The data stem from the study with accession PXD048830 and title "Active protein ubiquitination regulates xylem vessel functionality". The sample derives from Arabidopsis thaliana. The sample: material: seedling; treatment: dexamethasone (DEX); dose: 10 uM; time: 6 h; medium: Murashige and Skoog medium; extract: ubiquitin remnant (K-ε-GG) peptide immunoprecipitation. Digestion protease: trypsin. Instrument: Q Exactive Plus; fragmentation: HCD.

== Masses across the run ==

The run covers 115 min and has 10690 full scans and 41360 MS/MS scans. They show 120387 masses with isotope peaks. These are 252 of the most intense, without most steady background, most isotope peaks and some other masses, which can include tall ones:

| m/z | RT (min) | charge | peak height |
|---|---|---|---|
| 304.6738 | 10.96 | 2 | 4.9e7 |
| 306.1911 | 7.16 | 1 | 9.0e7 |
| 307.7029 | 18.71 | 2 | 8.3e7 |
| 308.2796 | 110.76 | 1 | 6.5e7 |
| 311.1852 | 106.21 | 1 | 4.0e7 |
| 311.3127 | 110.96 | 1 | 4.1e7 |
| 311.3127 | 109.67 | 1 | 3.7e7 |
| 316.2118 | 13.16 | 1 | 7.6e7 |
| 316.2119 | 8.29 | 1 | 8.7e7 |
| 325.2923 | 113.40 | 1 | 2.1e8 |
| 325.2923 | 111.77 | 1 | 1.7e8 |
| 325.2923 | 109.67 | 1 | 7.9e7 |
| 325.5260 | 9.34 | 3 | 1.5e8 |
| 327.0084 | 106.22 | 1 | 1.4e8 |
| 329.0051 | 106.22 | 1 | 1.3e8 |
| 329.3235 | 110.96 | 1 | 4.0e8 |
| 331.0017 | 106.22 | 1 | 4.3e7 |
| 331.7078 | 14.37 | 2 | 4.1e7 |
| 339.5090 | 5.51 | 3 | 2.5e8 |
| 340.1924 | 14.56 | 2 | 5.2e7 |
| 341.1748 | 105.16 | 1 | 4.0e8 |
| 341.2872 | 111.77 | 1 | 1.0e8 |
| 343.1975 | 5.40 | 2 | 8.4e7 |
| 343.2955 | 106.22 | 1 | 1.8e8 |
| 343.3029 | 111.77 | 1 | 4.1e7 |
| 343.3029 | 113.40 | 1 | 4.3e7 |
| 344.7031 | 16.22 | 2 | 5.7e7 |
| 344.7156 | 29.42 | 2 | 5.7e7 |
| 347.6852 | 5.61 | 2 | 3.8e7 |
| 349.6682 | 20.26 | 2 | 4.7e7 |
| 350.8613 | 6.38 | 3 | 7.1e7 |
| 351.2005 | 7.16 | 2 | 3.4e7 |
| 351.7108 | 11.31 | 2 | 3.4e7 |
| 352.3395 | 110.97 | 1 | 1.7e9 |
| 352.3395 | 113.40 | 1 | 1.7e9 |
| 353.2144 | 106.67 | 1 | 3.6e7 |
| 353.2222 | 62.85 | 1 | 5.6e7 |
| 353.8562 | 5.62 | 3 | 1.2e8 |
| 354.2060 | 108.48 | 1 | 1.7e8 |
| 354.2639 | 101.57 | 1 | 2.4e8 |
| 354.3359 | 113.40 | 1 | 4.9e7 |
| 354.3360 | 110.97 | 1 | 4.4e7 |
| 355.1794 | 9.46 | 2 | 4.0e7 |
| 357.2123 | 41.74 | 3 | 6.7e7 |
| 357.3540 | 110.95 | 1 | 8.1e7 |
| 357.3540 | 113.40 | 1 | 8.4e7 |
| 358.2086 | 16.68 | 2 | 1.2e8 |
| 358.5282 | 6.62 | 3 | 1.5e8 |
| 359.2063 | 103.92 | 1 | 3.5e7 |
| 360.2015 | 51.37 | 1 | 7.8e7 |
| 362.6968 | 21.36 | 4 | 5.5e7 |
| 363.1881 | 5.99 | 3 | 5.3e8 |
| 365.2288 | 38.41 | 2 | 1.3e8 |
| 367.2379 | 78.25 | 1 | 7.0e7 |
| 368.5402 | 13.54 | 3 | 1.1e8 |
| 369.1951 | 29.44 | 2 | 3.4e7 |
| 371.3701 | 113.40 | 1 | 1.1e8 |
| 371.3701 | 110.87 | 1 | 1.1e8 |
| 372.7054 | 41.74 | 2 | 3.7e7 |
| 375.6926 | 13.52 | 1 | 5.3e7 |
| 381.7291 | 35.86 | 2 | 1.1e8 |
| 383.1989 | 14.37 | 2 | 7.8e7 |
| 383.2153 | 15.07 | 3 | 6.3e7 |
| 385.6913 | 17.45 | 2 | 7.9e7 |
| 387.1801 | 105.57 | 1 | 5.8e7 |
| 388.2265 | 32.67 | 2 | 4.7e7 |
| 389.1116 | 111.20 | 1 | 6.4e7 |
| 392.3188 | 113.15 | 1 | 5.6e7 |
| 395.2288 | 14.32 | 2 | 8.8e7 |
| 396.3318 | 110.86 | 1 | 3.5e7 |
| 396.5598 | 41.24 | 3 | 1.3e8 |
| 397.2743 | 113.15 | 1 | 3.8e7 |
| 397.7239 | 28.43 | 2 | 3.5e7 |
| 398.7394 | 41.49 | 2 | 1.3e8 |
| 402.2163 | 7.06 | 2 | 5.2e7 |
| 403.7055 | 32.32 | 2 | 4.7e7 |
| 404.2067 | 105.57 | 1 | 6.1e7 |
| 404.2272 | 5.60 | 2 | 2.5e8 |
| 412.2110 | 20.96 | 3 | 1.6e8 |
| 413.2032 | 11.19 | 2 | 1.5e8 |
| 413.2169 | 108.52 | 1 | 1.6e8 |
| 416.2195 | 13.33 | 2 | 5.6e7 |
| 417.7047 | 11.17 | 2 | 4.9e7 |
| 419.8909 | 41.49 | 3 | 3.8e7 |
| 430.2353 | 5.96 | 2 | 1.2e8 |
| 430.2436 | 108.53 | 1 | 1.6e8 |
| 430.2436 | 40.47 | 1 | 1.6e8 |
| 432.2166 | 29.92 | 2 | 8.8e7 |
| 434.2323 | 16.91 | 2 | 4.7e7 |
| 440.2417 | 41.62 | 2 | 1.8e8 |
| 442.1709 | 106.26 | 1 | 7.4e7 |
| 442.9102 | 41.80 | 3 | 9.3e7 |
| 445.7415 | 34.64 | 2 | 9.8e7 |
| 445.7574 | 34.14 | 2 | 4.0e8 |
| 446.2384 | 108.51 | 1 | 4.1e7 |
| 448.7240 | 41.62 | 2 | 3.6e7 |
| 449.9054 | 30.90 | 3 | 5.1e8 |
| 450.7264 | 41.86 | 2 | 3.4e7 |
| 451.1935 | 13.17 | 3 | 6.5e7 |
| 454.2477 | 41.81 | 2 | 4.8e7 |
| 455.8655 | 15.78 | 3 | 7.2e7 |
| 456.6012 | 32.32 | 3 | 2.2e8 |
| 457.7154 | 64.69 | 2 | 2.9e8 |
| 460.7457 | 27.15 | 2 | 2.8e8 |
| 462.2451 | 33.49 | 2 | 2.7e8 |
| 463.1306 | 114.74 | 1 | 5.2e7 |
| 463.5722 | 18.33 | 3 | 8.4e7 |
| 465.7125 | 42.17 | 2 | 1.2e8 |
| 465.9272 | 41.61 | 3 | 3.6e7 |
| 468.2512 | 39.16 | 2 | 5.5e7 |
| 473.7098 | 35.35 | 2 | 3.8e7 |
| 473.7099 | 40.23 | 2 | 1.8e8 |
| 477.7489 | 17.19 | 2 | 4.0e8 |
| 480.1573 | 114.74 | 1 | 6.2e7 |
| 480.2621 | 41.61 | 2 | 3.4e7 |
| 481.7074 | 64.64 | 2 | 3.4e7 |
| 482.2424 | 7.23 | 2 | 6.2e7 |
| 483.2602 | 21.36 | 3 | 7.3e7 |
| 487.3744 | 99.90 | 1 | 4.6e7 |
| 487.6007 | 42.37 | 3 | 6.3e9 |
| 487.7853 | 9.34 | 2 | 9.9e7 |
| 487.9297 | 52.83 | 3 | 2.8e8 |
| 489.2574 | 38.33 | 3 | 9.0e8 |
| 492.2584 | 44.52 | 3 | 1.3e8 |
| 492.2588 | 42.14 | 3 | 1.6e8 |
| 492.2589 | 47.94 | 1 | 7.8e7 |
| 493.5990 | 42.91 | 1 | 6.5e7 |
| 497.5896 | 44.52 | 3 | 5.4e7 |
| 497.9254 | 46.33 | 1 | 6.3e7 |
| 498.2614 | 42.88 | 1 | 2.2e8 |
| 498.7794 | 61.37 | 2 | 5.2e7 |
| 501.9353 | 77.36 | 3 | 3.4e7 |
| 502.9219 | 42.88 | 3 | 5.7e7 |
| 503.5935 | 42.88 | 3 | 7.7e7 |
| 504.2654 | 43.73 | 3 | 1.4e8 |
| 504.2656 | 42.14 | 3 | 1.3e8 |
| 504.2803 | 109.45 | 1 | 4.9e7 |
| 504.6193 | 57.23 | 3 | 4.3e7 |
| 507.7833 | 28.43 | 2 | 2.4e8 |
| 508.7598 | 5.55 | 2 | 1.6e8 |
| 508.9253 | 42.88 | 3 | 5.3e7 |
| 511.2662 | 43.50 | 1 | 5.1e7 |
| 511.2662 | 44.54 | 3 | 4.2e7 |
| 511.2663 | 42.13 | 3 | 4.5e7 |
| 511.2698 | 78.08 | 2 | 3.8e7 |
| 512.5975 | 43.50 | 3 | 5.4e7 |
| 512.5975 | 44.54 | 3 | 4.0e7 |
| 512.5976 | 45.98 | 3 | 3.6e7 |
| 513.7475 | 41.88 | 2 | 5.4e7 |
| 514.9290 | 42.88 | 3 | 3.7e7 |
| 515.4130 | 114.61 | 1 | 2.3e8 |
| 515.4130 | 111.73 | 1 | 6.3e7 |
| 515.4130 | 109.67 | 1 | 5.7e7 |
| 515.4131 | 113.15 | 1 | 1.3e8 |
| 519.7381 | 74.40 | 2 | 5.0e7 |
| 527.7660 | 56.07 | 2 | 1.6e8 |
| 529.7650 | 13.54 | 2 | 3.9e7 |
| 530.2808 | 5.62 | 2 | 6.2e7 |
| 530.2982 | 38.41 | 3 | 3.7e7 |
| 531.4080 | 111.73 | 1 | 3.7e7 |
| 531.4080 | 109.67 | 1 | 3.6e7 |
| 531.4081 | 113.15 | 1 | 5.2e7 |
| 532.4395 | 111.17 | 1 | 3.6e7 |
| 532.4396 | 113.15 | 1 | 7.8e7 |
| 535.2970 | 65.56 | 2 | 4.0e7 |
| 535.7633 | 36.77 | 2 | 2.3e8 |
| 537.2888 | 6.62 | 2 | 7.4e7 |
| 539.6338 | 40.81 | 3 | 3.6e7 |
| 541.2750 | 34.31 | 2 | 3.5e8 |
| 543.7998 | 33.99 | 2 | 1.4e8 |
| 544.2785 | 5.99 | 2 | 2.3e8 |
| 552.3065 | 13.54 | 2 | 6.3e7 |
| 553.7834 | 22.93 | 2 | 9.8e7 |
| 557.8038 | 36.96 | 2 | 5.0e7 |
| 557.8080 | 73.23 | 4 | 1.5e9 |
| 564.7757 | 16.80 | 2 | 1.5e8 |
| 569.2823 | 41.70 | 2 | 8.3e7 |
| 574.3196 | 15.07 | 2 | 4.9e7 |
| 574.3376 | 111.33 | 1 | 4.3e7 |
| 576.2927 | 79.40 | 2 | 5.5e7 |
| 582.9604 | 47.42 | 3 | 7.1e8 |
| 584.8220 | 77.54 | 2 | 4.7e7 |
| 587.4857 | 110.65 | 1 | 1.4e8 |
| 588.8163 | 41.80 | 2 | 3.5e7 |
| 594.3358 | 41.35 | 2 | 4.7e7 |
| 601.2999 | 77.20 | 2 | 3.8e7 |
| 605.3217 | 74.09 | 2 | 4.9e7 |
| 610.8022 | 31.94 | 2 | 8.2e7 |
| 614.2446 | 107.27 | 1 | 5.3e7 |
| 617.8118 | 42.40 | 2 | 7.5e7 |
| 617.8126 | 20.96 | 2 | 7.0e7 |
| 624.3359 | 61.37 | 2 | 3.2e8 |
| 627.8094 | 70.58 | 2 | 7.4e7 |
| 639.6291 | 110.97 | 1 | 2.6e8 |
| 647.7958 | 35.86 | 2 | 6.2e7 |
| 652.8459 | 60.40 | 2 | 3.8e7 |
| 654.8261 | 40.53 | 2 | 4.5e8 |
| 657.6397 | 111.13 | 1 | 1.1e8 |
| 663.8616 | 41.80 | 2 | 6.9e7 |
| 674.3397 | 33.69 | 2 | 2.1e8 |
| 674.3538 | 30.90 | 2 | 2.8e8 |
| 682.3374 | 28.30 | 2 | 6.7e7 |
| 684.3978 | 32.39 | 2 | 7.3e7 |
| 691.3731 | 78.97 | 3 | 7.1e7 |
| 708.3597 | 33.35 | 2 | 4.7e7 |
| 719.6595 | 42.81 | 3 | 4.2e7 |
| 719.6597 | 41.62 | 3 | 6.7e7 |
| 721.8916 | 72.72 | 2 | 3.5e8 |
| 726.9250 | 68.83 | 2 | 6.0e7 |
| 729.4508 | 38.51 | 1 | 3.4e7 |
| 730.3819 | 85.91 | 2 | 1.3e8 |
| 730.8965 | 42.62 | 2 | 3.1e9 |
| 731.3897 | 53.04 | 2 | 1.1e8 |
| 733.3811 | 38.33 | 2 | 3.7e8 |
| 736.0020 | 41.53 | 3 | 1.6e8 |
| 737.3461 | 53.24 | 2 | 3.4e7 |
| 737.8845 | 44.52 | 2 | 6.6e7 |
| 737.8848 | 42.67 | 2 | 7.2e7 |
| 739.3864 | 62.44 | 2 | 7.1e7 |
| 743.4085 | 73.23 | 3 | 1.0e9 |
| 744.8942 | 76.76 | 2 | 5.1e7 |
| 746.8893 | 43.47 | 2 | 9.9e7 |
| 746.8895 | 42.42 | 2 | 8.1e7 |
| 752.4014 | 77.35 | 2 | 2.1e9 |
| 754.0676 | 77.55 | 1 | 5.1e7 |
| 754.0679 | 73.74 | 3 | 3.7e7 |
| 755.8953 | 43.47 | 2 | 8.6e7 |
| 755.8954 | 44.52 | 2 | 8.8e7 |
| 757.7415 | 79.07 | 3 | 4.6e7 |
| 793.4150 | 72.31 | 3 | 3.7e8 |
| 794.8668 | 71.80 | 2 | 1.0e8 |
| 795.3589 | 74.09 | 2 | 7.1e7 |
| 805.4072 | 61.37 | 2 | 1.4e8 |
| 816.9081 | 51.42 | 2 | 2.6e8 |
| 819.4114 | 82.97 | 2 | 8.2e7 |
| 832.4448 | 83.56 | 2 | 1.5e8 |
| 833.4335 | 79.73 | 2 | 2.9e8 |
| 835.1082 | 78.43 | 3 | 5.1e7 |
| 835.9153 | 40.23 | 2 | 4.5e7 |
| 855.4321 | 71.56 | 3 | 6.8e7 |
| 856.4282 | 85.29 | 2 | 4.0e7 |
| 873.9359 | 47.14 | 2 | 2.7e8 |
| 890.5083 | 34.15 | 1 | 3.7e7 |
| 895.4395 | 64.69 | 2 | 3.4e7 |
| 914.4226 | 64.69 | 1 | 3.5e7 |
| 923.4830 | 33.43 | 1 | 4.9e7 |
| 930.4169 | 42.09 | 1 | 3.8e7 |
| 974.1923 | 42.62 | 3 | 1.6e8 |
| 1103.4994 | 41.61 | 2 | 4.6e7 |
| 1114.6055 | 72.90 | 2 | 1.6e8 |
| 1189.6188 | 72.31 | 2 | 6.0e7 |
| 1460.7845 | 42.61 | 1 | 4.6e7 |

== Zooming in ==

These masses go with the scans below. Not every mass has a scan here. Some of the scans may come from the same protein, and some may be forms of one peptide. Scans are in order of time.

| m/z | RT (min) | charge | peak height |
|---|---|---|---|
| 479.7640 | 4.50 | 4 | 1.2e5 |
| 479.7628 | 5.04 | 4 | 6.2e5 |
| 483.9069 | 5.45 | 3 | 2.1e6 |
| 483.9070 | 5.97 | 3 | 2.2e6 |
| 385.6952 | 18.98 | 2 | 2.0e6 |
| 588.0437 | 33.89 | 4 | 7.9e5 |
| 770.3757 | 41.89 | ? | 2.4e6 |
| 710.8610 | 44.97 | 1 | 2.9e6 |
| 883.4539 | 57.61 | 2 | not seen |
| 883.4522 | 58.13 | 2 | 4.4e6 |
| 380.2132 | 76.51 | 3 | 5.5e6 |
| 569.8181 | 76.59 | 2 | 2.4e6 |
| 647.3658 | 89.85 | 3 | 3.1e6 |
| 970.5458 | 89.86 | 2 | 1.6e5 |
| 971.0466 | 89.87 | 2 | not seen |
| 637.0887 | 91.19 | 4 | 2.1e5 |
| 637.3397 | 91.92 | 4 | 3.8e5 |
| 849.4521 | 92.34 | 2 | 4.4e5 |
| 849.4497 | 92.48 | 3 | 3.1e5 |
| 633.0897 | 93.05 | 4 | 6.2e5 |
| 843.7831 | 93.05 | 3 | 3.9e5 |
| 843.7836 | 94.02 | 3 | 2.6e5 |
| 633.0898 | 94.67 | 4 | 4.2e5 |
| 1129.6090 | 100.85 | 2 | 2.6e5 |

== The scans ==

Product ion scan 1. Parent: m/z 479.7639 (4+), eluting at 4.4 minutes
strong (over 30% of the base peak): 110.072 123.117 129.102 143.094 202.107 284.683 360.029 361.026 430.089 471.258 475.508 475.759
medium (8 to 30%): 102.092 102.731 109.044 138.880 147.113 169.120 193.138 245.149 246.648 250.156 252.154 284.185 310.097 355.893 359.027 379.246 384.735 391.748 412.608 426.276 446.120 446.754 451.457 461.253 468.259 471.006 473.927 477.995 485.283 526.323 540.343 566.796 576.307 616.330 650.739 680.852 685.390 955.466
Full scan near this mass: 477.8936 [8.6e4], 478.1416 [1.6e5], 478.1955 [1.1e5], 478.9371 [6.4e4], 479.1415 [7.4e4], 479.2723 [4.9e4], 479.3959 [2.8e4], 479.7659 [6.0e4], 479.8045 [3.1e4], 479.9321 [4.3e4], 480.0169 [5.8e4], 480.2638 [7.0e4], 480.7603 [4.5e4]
Matched peaks: y_1+ +K 147.113 | y_8++ 566.796 | y_9++ +V 616.330 | y_10++ +E 680.852 | b_2++ +KK 129.102 | b_6+ 685.390 | prec-NH3++++ 475.508 | prec-NH3++++ isotope 475.759
Leading candidate: KKPTTEVEVKEEEK[GG]K, 65% / KKPTTEVEVK[GG]EEEKK, 20%
Positional isomers that this scan does not fully resolve.
Protein: Dehydrin ERD14 (ERD14, P42763)

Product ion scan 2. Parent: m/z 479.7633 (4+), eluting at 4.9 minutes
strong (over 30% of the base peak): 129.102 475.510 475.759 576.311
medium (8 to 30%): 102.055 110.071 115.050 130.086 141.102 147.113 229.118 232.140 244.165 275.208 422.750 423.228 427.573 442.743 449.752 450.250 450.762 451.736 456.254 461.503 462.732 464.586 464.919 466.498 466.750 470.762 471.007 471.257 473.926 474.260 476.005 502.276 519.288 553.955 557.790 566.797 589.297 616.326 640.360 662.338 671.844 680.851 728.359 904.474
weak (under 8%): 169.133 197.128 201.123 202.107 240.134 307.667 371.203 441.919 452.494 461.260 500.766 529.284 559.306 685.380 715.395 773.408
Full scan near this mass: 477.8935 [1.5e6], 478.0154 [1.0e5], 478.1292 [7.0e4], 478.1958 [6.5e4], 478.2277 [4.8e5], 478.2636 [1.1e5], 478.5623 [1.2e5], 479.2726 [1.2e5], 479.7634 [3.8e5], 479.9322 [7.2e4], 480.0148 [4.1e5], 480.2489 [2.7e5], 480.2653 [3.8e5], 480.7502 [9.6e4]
Matched peaks: y_1+ +K 147.113 | y_2+ +K 275.208 | y_5+ +EEE 662.338 | y_6+ +K[GG] 904.474 | y_7++ +V 502.276 | y_8++ +E 566.797 | y_9++ +V 616.326 | y_10++ +E 680.851 | y_13+++ +PTT 553.955 | b_2++ +KK 129.102 | b_6+ 685.380 | y_1-NH3+ 130.086 | y_8-H2O++ 557.790 | y_10-H2O++ 671.844 | prec-NH3++++ 475.510 | EVK[GG] internal 471.257 | immonium E 102.055 | prec-NH3++++ isotope 475.759 | prec-NH3++++ 2nd isotope 476.005
Leading candidate: KKPTTEVEVK[GG]EEEKK, 98%
Protein: Dehydrin ERD14 (ERD14, P42763)

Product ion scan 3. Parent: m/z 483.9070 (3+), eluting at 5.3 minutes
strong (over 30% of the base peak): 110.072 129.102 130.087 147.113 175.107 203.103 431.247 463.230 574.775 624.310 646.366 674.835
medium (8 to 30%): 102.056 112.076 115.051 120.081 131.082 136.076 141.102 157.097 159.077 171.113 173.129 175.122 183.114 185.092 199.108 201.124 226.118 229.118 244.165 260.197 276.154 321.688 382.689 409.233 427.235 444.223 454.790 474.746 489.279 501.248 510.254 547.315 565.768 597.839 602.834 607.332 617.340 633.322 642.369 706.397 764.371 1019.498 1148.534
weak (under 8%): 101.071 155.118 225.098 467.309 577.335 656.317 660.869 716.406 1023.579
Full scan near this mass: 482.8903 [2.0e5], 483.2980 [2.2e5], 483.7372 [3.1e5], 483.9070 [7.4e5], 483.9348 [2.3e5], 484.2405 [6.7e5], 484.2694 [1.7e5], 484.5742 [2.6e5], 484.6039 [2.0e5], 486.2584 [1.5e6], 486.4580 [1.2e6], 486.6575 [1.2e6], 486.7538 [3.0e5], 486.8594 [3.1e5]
Matched peaks: y_2+ +KE 276.154 | y_4+ +K[GG]D 633.322 | y_7+ +EEK 1019.498 | y_7++ 510.254 | y_8+ +E 1148.534 | y_8++ 574.775 | y_9++ +V 624.310 | y_10++ +T 674.835 | b_2+ +TT 203.103 | y_7-H2O++ 501.248 | y_8-H2O++ 565.768 | b_2-H2O+ 185.092 | a_2+ 175.107 | immonium E 102.056
Leading candidate: TTVEEEKK[GG]DKE, 80% / TTVEEEKKDK[GG]E, 20%
Positional isomers that this scan does not fully resolve.
Protein: Dehydrin ERD14 (ERD14, P42763)

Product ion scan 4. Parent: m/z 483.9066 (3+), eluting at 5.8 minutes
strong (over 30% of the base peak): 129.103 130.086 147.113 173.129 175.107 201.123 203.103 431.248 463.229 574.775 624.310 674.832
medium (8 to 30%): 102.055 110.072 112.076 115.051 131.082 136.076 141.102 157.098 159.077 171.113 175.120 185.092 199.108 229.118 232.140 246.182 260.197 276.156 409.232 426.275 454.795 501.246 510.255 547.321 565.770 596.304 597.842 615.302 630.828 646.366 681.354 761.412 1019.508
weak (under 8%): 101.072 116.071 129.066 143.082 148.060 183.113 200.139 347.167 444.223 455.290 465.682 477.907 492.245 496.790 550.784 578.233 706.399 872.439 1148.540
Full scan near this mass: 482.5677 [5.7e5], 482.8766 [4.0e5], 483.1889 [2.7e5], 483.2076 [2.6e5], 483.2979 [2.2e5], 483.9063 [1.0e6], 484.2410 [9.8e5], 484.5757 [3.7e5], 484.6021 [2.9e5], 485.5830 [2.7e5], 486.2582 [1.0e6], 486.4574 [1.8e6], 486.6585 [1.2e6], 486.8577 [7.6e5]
Matched peaks: y_1+ +E 148.060 | y_2+ +K 276.156 | y_5+ +KK[GG]D 761.412 | y_7+ +EE 1019.508 | y_7++ 510.255 | y_8+ +E 1148.540 | y_8++ 574.775 | y_9++ +V 624.310 | y_10++ +T 674.832 | b_2+ +TT 203.103 | y_4-H2O+ 615.302 | y_6-H2O+ 872.439 | y_7-H2O++ 501.246 | y_8-H2O++ 565.770 | b_2-H2O+ 185.092 | a_2+ 175.107 | prec-H2O+++ 477.907 | immonium E 102.055
Leading candidate: TTVEEEKK[GG]DKE, 70% / TTVEEEK[GG]KDKE, 20% / TTVEEEKKDK[GG]E, 10%
Positional isomers that this scan does not fully resolve.
Protein: Dehydrin ERD14 (ERD14, P42763)

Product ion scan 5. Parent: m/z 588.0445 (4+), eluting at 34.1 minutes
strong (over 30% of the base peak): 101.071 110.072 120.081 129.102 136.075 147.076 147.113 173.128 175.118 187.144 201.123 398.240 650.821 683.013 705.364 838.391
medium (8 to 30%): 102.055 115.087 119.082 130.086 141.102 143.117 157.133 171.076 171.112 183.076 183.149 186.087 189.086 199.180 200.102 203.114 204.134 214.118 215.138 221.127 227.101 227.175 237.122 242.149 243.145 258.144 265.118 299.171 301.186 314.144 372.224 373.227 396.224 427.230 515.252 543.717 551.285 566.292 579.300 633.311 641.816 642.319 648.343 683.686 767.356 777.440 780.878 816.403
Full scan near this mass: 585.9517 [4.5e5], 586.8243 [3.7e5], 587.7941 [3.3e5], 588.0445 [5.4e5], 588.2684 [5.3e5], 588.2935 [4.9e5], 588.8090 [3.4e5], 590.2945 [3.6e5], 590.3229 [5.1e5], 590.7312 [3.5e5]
Matched peaks: y_1+ +K 147.113 | y_4+ +FEQ 551.285 | y_6+ +SE 767.356 | y_7+ +A 838.391 | b_10++ 650.821 | y_1-H2O+ 129.102 | y_1-NH3+ 130.086 | y_2-NH3+ 258.144 | y_10-H2O++ 566.292 | b_10-H2O++ 641.816 | immonium Q 101.071 | immonium E 102.055 | immonium F 120.081 | b_10-H2O++ isotope 642.319
Leading candidate: K[GG]KDETKPEETPIASEFEQK as its M+1 isotope, 55% / KKDETK[GG]PEETPIASEFEQK as its M+1 isotope, 25%
Positional isomers that this scan does not fully resolve.
Protein: Dehydrin ERD14 (ERD14, P42763), if the peptide is right

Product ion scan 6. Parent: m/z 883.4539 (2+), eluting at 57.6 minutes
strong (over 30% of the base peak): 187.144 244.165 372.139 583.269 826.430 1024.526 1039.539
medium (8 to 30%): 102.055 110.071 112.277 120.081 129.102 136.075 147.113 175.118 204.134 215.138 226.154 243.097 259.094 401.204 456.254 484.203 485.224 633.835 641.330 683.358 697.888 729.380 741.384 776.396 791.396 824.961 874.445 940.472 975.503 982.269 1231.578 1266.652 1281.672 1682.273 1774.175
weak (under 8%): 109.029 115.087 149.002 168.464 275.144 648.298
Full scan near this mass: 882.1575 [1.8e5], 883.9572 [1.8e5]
Matched peaks: y_1+ +K 147.113 | y_2+ +P 244.165 | y_6+ 729.380 | y_7+ +P 826.430 | y_9+ +NV 1039.539 | y_10+ +K[GG] 1281.672 | y_11++ +I 697.888 | b_2+ +[Acetyl]-AE 243.097 | b_3+ +E 372.139 | b_4+ +I 485.224 | b_7+ +K[GG]NV 940.472 | y_1-H2O+ 129.102 | y_2-H2O+ 226.154 | prec-H2O++ 874.445 | EE internal 259.094 | K[GG]NV internal 456.254 | PEQE internal 484.203 | PEQEV internal 583.269 | immonium E 102.055
Leading candidate: [Acetyl]-AEEIK[GG]NVPEQEVPK, 99%
Protein: Dehydrin ERD14 (ERD14, P42763)

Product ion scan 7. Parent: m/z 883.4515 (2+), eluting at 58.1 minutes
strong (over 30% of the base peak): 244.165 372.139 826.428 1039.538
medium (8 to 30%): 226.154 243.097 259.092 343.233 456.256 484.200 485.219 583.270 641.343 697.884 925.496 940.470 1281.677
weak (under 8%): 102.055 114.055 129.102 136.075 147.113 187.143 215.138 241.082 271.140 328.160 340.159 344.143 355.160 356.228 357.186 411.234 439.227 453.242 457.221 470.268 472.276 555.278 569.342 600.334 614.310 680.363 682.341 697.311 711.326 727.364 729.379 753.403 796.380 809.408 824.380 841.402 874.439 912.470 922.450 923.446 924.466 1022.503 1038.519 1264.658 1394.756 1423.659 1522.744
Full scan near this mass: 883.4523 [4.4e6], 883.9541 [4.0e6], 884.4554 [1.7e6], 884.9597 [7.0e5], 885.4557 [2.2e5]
Same precursor as scan 6. The peaks in common include scan 6's b_7+, y_1+, y_2+, y_6+, y_7+, y_9+, y_10+ and y_11++.
Matched peaks: y_1+ +K 147.113 | y_2+ +P 244.165 | y_3+ +V 343.233 | y_4+ +E 472.276 | y_5+ +Q 600.334 | y_6+ +E 729.379 | y_7+ +P 826.428 | y_8+ +V 925.496 | y_9+ +N 1039.538 | y_10+ +K[GG] 1281.677 | y_10++ 641.343 | y_11+ +I 1394.756 | y_11++ 697.884 | b_1+ +[Acetyl]-A 114.055 | b_2+ +E 243.097 | b_3+ +E 372.139 | b_4+ +I 485.219 | b_5+ +K[GG] 727.364 | b_6+ +N 841.402 | b_7+ +V 940.470 | b_11+ 1423.659 | b_12+ +V 1522.744 | y_1-H2O+ 129.102 | y_2-H2O+ 226.154 | y_7-NH3+ 809.408 | y_9-NH3+ 1022.503 | y_10-NH3+ 1264.658 | y_12-H2O++ 753.403 | b_6-NH3+ 824.380 | b_7-NH3+ 923.446 | a_3+ 344.143 | a_7+ 912.470 | prec-H2O++ 874.439 | EE-H2O internal 241.082 | EE internal 259.092 | PEQ internal 355.160 | IK[GG] internal 356.228 | K[GG]N internal 357.186 | K[GG]NV internal 456.256 | IK[GG]N internal 470.268 | PEQE internal 484.200 | IK[GG]NV internal 569.342 | PEQEV internal 583.270 | EEIK[GG] internal 614.310 | immonium E 102.055
Leading candidate: [Acetyl]-AEEIK[GG]NVPEQEVPK, 99%
Protein: Dehydrin ERD14 (ERD14, P42763)

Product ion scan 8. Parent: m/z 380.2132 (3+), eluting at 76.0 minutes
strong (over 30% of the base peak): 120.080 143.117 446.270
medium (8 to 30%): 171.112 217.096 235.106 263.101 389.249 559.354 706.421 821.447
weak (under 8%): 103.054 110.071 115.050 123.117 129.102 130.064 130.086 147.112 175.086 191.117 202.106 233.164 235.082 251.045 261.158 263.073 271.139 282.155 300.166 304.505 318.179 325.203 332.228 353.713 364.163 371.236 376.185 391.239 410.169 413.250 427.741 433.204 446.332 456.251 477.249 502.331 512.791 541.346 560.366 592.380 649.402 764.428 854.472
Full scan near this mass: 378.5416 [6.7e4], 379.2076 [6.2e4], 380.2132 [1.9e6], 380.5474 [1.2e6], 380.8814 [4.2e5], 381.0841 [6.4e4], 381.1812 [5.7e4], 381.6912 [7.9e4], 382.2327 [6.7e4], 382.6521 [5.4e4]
Matched peaks: y_1+ +K 147.112 | y_2+ +K[GG] 389.249 | y_3+ +G 446.270 | y_4+ +L 559.354 | y_5+ +F 706.421 | y_5++ 353.713 | y_6+ +D 821.447 | b_2+ +GL 171.112 | b_3+ +F 318.179 | b_4+ +D 433.204 | y_1-H2O+ 129.102 | y_1-NH3+ 130.086 | y_2-H2O+ 371.236 | y_4-H2O+ 541.346 | b_3-H2O+ 300.166 | a_2+ 143.117 | LF-CO internal 233.164 | FD-CO internal 235.106 | LF internal 261.158 | FD internal 263.101 | LFD internal 376.185 | FDF internal 410.169 | LGK[GG] internal 413.250 | immonium F 120.080
Leading candidate: GLFDFLGK[GG]K, 99%
Protein: Dehydrin ERD14 (ERD14, P42763) (or a close relative)

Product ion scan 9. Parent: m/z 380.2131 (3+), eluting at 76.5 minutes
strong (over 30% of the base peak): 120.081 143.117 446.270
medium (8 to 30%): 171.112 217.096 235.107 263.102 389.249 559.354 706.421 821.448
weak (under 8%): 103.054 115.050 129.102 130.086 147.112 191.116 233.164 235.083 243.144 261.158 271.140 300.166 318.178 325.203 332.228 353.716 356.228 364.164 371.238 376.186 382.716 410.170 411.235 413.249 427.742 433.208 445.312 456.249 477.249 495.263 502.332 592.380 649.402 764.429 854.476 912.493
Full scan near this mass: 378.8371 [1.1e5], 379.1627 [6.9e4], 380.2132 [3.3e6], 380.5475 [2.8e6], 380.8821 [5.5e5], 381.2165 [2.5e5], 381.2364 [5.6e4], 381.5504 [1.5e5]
Same precursor as scan 8. The peaks in common include scan 8's b_4+, y_1+, y_2+, y_3+, y_4+, y_5+, y_5++ and y_6+.
Matched peaks: y_1+ +K 147.112 | y_2+ +K[GG] 389.249 | y_3+ +G 446.270 | y_4+ +L 559.354 | y_5+ +F 706.421 | y_5++ 353.716 | y_6+ +D 821.448 | b_2+ +GL 171.112 | b_3+ +F 318.178 | b_4+ +D 433.208 | y_1-H2O+ 129.102 | y_1-NH3+ 130.086 | y_2-H2O+ 371.238 | b_3-H2O+ 300.166 | a_2+ 143.117 | LF-CO internal 233.164 | FD-CO internal 235.107 | LF internal 261.158 | FD internal 263.102 | LFD internal 376.186 | FDF internal 410.170 | LGK[GG] internal 413.249 | immonium F 120.081
Leading candidate: GLFDFLGK[GG]K, 99%
Protein: Dehydrin ERD14 (ERD14, P42763) (or a close relative)

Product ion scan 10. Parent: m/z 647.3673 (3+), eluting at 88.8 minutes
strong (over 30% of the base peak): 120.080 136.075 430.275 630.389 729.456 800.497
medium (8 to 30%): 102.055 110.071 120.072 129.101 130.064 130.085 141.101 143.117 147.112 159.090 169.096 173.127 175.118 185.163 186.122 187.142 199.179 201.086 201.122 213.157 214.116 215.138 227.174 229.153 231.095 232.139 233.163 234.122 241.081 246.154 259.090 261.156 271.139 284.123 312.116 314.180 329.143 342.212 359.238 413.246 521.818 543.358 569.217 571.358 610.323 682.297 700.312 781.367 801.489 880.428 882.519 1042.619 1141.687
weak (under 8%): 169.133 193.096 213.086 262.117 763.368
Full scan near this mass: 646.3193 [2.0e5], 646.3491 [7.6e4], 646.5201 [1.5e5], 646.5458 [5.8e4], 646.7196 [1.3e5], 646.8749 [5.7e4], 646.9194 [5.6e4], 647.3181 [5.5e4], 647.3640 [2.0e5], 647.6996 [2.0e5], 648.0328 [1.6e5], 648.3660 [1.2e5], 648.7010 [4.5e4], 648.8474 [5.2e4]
Matched peaks: y_1+ +R 175.118 | y_2+ +A 246.154 | y_3+ +I 359.238 | y_4+ +A 430.275 | y_5+ +L 543.358 | y_6+ +S 630.389 | y_7+ +V 729.456 | y_8+ +A 800.497 | y_9++ +K[GG] 521.818 | y_10+ +V 1141.687 | y_10++ 571.358 | b_2+ +EE 259.090 | b_6+ 700.312 | y_3-NH3+ 342.212 | y_4-NH3+ 413.246 | b_2-H2O+ 241.081 | b_3-H2O+ 312.116 | b_5-H2O+ 569.217 | b_6-H2O+ 682.297 | b_7-H2O+ 781.367 | b_8-H2O+ 880.428 | a_1+ 102.055 | a_2+ 231.095 | SL-CO internal 173.127 | LV-CO internal 185.163 | EA internal 201.086 | SL internal 201.122 | LV internal 213.157 | K[GG]A internal 314.180 | AEQ internal 329.143
Leading candidate: EEAEQLVVK[GG]AVSLAIAR, 99%
Protein: Proteasome subunit beta type-6 (PBA1, Q8LD27)

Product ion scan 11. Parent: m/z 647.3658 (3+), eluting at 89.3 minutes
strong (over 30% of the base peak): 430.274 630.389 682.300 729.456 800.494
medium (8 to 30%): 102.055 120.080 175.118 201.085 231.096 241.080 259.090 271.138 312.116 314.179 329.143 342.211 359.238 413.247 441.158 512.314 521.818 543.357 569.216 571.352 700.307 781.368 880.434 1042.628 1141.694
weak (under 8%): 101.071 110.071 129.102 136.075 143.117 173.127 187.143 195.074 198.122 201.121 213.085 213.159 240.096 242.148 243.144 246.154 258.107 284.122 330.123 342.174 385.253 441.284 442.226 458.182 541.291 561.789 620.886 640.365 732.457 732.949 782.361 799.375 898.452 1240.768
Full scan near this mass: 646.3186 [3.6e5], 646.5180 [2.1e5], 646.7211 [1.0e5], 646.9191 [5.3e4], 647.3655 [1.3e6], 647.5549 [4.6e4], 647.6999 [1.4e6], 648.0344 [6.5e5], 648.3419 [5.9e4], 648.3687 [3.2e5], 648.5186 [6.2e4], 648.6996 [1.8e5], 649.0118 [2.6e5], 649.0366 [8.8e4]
The same precursor as scan 10. The peaks in common include that scan's y_4+, y_5+, y_6+, y_7+, y_8+, y_9++, y_10+ and y_10++.
Matched peaks: y_1+ +R 175.118 | y_2+ +A 246.154 | y_3+ +I 359.238 | y_4+ +A 430.274 | y_5+ +L 543.357 | y_6+ +S 630.389 | y_7+ +V 729.456 | y_8+ +A 800.494 | y_9+ +K[GG] 1042.628 | y_9++ 521.818 | y_10+ +V 1141.694 | y_10++ 571.352 | y_11+ +V 1240.768 | y_11++ 620.886 | b_2+ +EE 259.090 | b_3+ +A 330.123 | b_6+ +EQL 700.307 | b_7+ +V 799.375 | b_8+ +V 898.452 | y_3-NH3+ 342.211 | y_4-NH3+ 413.247 | y_13-H2O++ 732.457 | y_13-NH3++ 732.949 | b_2-H2O+ 241.080 | b_3-H2O+ 312.116 | b_4-H2O+ 441.158 | b_5-H2O+ 569.216 | b_6-H2O+ 682.300 | b_7-H2O+ 781.368 | b_8-H2O+ 880.434 | b_9-H2O++ 561.789 | a_1+ 102.055 | a_2+ 231.096 | SL-CO internal 173.127 | EA internal 201.085 | SL internal 201.121 | LV internal 213.159 | EQ-H2O internal 240.096 | QL internal 242.148 | EQ internal 258.107 | K[GG]A internal 314.179 | AEQ internal 329.143 | AEQL internal 442.226 | EAEQ internal 458.182 | VVK[GG]A internal 512.314 | immonium Q 101.071
Leading candidate: EEAEQLVVK[GG]AVSLAIAR, 99%
Protein: Proteasome subunit beta type-6 (PBA1, Q8LD27)

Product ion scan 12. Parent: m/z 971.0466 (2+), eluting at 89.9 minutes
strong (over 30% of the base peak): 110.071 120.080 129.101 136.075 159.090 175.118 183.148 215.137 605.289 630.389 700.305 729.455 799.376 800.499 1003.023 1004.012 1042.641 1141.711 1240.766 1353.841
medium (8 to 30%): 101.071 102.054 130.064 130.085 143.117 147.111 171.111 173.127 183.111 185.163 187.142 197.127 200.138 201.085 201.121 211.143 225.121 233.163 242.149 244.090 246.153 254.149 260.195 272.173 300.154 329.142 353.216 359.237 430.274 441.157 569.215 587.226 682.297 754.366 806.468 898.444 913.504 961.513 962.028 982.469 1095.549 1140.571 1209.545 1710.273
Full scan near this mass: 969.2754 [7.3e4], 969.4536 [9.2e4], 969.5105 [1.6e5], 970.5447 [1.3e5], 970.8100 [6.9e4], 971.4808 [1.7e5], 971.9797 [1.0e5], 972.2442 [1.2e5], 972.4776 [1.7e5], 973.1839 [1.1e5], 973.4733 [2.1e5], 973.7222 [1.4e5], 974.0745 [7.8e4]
Matched peaks: y_1+ +R 175.118 | y_2+ +A 246.153 | y_3+ +I 359.237 | y_4+ +A 430.274 | y_6+ +SL 630.389 | y_7+ +V 729.455 | y_8+ +A 800.499 | y_9+ +K[GG] 1042.641 | y_10+ +V 1141.711 | y_11+ +V 1240.766 | y_12+ +L 1353.841 | b_5+ 587.226 | b_6+ +L 700.305 | b_7+ +V 799.376 | b_8+ +V 898.444 | b_9+ +K[GG] 1140.571 | b_4-H2O+ 441.157 | b_5-H2O+ 569.215 | b_6-H2O+ 682.297 | a_1+ 102.054 | prec-NH3++ 962.028 | AV-CO internal 143.117 | AV internal 171.111 | SL-CO internal 173.127 | SL-H2O internal 183.111 | EA internal 201.085 | SL internal 201.121 | QL internal 242.149 | AEQ internal 329.142 | immonium Q 101.071
Leading candidate: EEAEQLVVK[GG]AVSLAIAR as its M+1 isotope, 99%
Protein: Proteasome subunit beta type-6 (PBA1, Q8LD27)

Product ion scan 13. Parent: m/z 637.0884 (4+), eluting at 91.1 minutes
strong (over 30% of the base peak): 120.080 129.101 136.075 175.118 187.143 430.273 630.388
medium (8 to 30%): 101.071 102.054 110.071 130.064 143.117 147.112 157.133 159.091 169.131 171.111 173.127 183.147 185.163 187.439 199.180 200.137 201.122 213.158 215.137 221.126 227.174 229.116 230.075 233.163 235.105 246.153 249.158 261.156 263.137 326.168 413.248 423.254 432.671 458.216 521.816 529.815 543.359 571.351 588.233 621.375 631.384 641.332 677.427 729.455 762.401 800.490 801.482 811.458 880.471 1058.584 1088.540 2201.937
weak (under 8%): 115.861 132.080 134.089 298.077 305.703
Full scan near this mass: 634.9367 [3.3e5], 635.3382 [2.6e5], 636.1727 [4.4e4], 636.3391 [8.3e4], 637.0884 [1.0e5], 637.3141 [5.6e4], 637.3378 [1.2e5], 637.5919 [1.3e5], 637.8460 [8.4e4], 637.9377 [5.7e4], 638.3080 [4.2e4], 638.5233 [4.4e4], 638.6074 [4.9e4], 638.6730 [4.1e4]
Compared with scan 10, this peptide measures about 605.24 Da heavier. Shared peaks include that scan's y_2+, y_4+, y_5+, y_6+, y_7+, y_8+, y_9++ and y_10++.
Matched peaks: y_1+ +R 175.118 | y_2+ +A 246.153 | y_4+ +AI 430.273 | y_5+ +L 543.359 | y_6+ +S 630.388 | y_7+ +V 729.455 | y_8+ +A 800.490 | y_9++ +K[GG] 521.816 | y_10++ +V 571.351 | y_12++ +LV 677.427 | b_2+ +DN 230.075 | b_7++ 432.671 | y_4-NH3+ 413.248 | b_5-H2O+ 588.233 | immonium Q 101.071 | immonium E 102.054
Leading candidate: DNM[Oxidation]TKEEAEQLVVK[GG]AVSLAIAR, 99%
Protein: Proteasome subunit beta type-6 (PBA1, Q8LD27)

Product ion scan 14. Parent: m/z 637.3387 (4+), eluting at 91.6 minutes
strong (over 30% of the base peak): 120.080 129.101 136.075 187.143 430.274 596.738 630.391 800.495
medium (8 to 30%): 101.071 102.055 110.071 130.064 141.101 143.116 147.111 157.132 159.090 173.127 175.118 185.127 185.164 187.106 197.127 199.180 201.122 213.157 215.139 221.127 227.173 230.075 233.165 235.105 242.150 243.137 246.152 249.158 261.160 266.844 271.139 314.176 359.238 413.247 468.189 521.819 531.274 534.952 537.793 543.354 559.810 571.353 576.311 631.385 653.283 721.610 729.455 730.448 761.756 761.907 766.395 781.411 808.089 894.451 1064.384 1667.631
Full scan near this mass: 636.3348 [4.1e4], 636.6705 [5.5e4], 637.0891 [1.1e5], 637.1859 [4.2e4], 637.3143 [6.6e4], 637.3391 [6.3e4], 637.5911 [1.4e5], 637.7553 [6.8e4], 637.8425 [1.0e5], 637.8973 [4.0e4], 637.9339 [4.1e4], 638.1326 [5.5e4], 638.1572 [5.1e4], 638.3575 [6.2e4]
Matched peaks: y_1+ +R 175.118 | y_2+ +A 246.152 | y_3+ +I 359.238 | y_4+ +A 430.274 | y_5+ +L 543.354 | y_6+ +S 630.391 | y_7+ +V 729.455 | y_8+ +A 800.495 | y_9++ +K[GG] 521.819 | y_10++ +V 571.353 | b_2+ +DN 230.075 | b_8++ 468.189 | b_10++ +EQ 596.738 | b_11++ +L 653.283 | y_4-NH3+ 413.247 | immonium Q 101.071 | immonium E 102.055
Leading candidate: DNM[Oxidation]TKEEAEQLVVK[GG]AVSLAIAR as its M+1 isotope, 99%
Protein: Proteasome subunit beta type-6 (PBA1, Q8LD27)

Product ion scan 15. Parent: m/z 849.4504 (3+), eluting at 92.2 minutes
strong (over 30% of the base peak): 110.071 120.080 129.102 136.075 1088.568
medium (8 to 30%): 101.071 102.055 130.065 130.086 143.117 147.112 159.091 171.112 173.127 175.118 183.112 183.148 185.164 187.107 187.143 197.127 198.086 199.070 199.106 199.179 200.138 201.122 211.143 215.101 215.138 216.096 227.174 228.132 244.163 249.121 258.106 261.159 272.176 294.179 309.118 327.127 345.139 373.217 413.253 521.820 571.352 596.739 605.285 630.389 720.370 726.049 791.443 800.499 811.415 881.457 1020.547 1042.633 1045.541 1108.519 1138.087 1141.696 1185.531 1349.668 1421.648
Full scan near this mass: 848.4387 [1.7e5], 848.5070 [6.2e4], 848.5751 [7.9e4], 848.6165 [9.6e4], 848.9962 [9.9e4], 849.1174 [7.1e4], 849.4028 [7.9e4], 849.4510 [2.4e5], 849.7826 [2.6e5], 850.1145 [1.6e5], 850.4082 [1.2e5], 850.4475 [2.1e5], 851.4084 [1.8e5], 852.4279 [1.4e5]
Matched peaks: y_1+ +R 175.118 | y_6+ 630.389 | y_8+ +AV 800.499 | y_9+ +K[GG] 1042.633 | y_9++ 521.820 | y_10+ +V 1141.696 | y_10++ 571.352 | b_10++ 596.739 | y_4-NH3+ 413.253 | immonium Q 101.071 | immonium E 102.055
Leading candidate: DNM[Oxidation]TKEEAEQLVVK[GG]AVSLAIAR as its M+1 isotope, 65%
Protein: Proteasome subunit beta type-6 (PBA1, Q8LD27), if the peptide is right

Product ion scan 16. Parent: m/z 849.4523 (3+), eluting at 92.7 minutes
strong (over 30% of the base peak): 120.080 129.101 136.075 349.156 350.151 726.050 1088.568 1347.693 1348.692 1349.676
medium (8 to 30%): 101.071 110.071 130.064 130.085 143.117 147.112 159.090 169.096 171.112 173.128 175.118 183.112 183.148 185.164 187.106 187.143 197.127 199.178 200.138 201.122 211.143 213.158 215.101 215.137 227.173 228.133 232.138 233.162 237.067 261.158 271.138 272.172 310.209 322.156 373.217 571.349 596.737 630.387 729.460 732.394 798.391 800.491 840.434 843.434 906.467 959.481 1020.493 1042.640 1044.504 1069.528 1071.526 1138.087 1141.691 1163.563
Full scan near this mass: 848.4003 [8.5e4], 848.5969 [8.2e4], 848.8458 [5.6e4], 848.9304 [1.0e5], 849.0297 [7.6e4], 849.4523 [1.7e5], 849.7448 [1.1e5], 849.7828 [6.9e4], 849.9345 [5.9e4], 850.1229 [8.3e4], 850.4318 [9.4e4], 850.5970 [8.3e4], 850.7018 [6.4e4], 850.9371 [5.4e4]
Matched peaks: y_1+ +R 175.118 | y_6+ 630.387 | y_7+ +V 729.460 | y_8+ +A 800.491 | y_9+ +K[GG] 1042.640 | y_10+ +V 1141.691 | y_10++ 571.349 | b_10++ 596.737 | prec-NH3+++ 843.434 | immonium Q 101.071
Leading candidate: DNM[Oxidation]TKEEAEQLVVK[GG]AVSLAIAR as its M+1 isotope, 70%
Protein: Proteasome subunit beta type-6 (PBA1, Q8LD27), if the peptide is right

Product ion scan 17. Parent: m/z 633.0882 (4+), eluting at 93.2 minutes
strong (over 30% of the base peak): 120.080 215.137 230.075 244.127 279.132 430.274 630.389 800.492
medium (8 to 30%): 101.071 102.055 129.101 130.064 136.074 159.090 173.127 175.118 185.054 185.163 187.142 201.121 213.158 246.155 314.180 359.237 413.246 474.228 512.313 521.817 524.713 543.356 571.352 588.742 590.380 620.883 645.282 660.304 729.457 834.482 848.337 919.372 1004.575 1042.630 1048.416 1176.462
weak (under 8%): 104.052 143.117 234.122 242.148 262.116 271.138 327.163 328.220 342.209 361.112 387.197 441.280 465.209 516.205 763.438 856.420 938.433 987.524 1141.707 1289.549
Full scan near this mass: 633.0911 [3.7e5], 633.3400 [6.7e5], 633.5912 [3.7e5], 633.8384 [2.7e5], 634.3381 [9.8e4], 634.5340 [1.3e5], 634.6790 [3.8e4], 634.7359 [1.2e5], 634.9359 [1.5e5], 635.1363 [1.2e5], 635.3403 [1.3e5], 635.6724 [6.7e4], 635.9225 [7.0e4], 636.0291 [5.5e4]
Compared with scan 13, the neutral mass is about 16.00 Da lighter. Recurring here: that scan's y_2+, y_4+, y_5+, y_6+, y_7+, y_8+, y_9++ and y_10++.
Matched peaks: y_1+ +R 175.118 | y_2+ +A 246.155 | y_3+ +I 359.237 | y_4+ +A 430.274 | y_5+ +L 543.356 | y_6+ +S 630.389 | y_7+ +V 729.457 | y_8+ +A 800.492 | y_9+ +K[GG] 1042.630 | y_9++ 521.817 | y_10+ +V 1141.707 | y_10++ 571.352 | y_11++ +V 620.883 | b_2+ +DN 230.075 | b_3+ +M 361.112 | b_7+ 848.337 | b_8+ +A 919.372 | b_9+ +E 1048.416 | b_9++ 524.713 | b_10+ +Q 1176.462 | b_10++ 588.742 | b_11+ +L 1289.549 | b_11++ 645.282 | y_3-NH3+ 342.209 | y_4-NH3+ 413.246 | b_9-NH3++ 516.205 | b_14-H2O++ 856.420 | SL-CO internal 173.127 | LV-CO internal 185.163 | SL internal 201.121 | LV internal 213.158 | QL internal 242.148 | K[GG]A internal 314.180 | VVK[GG] internal 441.280 | VVK[GG]A internal 512.313 | immonium Q 101.071 | immonium E 102.055 | immonium M 104.052
Leading candidate: DNMTKEEAEQLVVK[GG]AVSLAIAR, 99%
Protein: Proteasome subunit beta type-6 (PBA1, Q8LD27)

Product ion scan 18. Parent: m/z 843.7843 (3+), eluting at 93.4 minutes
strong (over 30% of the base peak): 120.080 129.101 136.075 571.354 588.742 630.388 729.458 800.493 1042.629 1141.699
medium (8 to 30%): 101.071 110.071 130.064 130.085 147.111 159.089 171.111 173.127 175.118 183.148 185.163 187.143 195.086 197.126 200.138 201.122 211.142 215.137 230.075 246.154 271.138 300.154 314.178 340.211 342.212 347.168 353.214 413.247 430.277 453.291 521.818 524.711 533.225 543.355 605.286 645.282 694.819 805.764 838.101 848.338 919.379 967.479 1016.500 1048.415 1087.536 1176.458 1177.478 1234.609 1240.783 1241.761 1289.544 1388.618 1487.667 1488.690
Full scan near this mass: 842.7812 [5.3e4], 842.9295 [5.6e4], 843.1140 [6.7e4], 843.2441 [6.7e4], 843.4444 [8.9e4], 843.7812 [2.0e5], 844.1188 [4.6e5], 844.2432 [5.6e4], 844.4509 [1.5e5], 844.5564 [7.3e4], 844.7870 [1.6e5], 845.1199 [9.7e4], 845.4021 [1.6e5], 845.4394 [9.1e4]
The same neutral mass as scan 17, in a different charge state and at about the same time. Recurring here: scan 17's y_5+, y_6+, y_7+, y_8+, y_9+, y_9++, y_10+ and y_10++.
Matched peaks: y_1+ +R 175.118 | y_2+ +A 246.154 | y_4+ +AI 430.277 | y_5+ +L 543.355 | y_6+ +S 630.388 | y_7+ +V 729.458 | y_8+ +A 800.493 | y_9+ +K[GG] 1042.629 | y_9++ 521.818 | y_10+ +V 1141.699 | y_10++ 571.354 | b_2+ +DN 230.075 | b_7+ 848.338 | b_8+ +A 919.379 | b_9+ +E 1048.415 | b_9++ 524.711 | b_10++ +Q 588.742 | b_11+ +L 1289.544 | b_11++ 645.282 | b_12+ +V 1388.618 | b_12++ 694.819 | y_3-NH3+ 342.212 | y_4-NH3+ 413.247 | prec-NH3+++ 838.101 | AV internal 171.111 | SL-CO internal 173.127 | SL internal 201.122 | K[GG]A internal 314.178 | immonium Q 101.071
Leading candidate: DNMTKEEAEQLVVK[GG]AVSLAIAR, 99%
Protein: Proteasome subunit beta type-6 (PBA1, Q8LD27)

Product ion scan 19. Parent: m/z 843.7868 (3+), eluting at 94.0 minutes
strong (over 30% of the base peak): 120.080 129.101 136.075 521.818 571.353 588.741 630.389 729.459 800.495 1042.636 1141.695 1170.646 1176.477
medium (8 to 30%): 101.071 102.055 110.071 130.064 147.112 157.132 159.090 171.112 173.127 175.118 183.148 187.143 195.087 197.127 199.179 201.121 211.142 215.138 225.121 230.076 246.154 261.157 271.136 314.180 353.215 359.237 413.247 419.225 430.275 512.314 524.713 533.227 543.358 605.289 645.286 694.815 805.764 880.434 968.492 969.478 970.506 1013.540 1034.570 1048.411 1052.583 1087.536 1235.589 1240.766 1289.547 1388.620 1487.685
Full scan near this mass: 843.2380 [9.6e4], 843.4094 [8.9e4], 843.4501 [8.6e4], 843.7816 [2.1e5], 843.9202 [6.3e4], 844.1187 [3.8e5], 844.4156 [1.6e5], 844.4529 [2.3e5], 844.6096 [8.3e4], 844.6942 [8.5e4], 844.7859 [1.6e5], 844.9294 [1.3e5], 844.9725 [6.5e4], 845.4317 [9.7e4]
The same precursor as scan 18. Recurring here: scan 18's y_5+, y_6+, y_7+, y_8+, y_9+, y_9++, y_10+ and y_10++.
Matched peaks: y_1+ +R 175.118 | y_2+ +A 246.154 | y_3+ +I 359.237 | y_4+ +A 430.275 | y_5+ +L 543.358 | y_6+ +S 630.389 | y_7+ +V 729.459 | y_8+ +A 800.495 | y_9+ +K[GG] 1042.636 | y_9++ 521.818 | y_10+ +V 1141.695 | y_10++ 571.353 | y_11+ +V 1240.766 | b_2+ +DN 230.076 | b_9+ 1048.411 | b_9++ 524.713 | b_10+ +Q 1176.477 | b_10++ 588.741 | b_11+ +L 1289.547 | b_11++ 645.286 | b_12+ +V 1388.620 | b_12++ 694.815 | b_13+ +V 1487.685 | y_4-NH3+ 413.247 | AV internal 171.112 | SL-CO internal 173.127 | SL internal 201.121 | K[GG]A internal 314.180 | VVK[GG]A internal 512.314 | immonium Q 101.071 | immonium E 102.055
Leading candidate: DNMTKEEAEQLVVK[GG]AVSLAIAR, 99%
Protein: Proteasome subunit beta type-6 (PBA1, Q8LD27)

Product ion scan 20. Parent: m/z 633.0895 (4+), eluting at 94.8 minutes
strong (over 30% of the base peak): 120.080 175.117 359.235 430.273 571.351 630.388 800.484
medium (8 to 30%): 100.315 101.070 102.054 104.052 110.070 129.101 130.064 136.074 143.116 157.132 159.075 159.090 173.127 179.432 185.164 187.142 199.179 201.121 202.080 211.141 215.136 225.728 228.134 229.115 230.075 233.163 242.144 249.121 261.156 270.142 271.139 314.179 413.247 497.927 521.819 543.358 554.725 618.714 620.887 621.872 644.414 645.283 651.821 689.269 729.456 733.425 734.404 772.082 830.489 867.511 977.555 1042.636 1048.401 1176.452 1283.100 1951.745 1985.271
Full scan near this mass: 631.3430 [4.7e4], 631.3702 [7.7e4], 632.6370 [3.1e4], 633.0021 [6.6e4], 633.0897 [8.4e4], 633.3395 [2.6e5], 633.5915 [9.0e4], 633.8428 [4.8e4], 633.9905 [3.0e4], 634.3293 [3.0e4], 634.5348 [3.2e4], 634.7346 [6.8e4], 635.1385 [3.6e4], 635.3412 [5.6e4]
The same neutral mass as scan 18, in a different charge state. The peaks in common include scan 18's y_4+, y_5+, y_6+, y_7+, y_8+, y_9+, y_9++ and y_10++.
Matched peaks: y_1+ +R 175.117 | y_3+ +IA 359.235 | y_4+ +A 430.273 | y_5+ +L 543.358 | y_6+ +S 630.388 | y_7+ +V 729.456 | y_8+ +A 800.484 | y_9+ +K[GG] 1042.636 | y_9++ 521.819 | y_10++ +V 571.351 | y_11++ +V 620.887 | b_2+ +DN 230.075 | b_11++ 645.283 | y_4-NH3+ 413.247 | a_2+ 202.080 | immonium Q 101.070 | immonium E 102.054 | immonium M 104.052
Leading candidate: DNMTKEEAEQLVVK[GG]AVSLAIAR, 99%
Protein: Proteasome subunit beta type-6 (PBA1, Q8LD27)

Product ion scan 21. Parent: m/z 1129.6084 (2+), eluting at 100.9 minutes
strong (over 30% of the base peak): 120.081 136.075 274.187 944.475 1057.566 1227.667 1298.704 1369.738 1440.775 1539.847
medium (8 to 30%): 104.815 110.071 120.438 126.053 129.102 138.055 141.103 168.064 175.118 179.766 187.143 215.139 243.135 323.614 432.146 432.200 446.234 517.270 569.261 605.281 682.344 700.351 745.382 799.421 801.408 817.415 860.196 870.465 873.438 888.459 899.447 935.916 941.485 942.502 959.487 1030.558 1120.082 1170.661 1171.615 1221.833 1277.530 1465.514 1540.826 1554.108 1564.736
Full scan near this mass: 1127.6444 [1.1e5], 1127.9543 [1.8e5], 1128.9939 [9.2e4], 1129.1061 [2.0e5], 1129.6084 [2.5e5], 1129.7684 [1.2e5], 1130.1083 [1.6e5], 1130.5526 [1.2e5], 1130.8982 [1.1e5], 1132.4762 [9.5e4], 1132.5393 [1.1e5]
Matched peaks: nothing assigned
Leading candidate: unassigned

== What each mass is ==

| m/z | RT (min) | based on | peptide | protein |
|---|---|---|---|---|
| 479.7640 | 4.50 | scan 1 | KKPTTEVEVKEEEK[GG]K (site uncertain) | ERD14 |
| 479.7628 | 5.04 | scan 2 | KKPTTEVEVK[GG]EEEKK | ERD14 |
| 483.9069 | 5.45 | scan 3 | TTVEEEKK[GG]DKE (site uncertain) | ERD14 |
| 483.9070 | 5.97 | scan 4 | TTVEEEKK[GG]DKE (site uncertain) | ERD14 |
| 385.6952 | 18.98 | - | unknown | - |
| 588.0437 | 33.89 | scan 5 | K[GG]KDETKPEETPIASEFEQK as its M+1 isotope (uncertain) | ERD14, if the peptide is right |
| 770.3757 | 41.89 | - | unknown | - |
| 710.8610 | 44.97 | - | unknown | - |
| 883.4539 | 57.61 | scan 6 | [Acetyl]-AEEIK[GG]NVPEQEVPK | ERD14 |
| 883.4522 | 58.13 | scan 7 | [Acetyl]-AEEIK[GG]NVPEQEVPK | ERD14 |
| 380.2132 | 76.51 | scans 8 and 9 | GLFDFLGK[GG]K | ERD14 (or a close relative) |
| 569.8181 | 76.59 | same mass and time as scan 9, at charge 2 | GLFDFLGK[GG]K | ERD14 (or a close relative) |
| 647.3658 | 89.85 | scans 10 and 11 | EEAEQLVVK[GG]AVSLAIAR | PBA1 |
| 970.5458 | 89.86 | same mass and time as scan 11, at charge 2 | EEAEQLVVK[GG]AVSLAIAR | PBA1 |
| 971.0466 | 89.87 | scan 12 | EEAEQLVVK[GG]AVSLAIAR as its M+1 isotope | PBA1 |
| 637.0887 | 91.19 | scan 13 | DNM[Oxidation]TKEEAEQLVVK[GG]AVSLAIAR | PBA1 |
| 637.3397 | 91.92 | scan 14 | DNM[Oxidation]TKEEAEQLVVK[GG]AVSLAIAR as its M+1 isotope | PBA1 |
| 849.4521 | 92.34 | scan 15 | DNM[Oxidation]TKEEAEQLVVK[GG]AVSLAIAR as its M+1 isotope (uncertain) | PBA1, if the peptide is right |
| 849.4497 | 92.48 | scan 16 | DNM[Oxidation]TKEEAEQLVVK[GG]AVSLAIAR as its M+1 isotope (uncertain) | PBA1, if the peptide is right |
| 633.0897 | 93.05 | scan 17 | DNMTKEEAEQLVVK[GG]AVSLAIAR | PBA1 |
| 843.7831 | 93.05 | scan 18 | DNMTKEEAEQLVVK[GG]AVSLAIAR | PBA1 |
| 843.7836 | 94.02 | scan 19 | DNMTKEEAEQLVVK[GG]AVSLAIAR | PBA1 |
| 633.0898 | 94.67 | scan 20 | DNMTKEEAEQLVVK[GG]AVSLAIAR | PBA1 |
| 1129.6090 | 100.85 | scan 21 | unknown | - |

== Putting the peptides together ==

- Scans 1, 2, 3, 4, 6, 7, 8 and 9: 4 peptides of Dehydrin ERD14 (ERD14, P42763). These scans cover residues 2-15, 29-37, 102-116 and 175-185 of its 185 residues. 1 of the peptides could also come from a close relative. Scan 5 may belong here too.
- Scans 10, 11, 12, 13, 14, 17, 18, 19 and 20: 2 peptides of Proteasome subunit beta type-6 (PBA1, Q8LD27). These scans cover residues 157-178 of its 233 residues. Scans 15 and 16 may belong here too.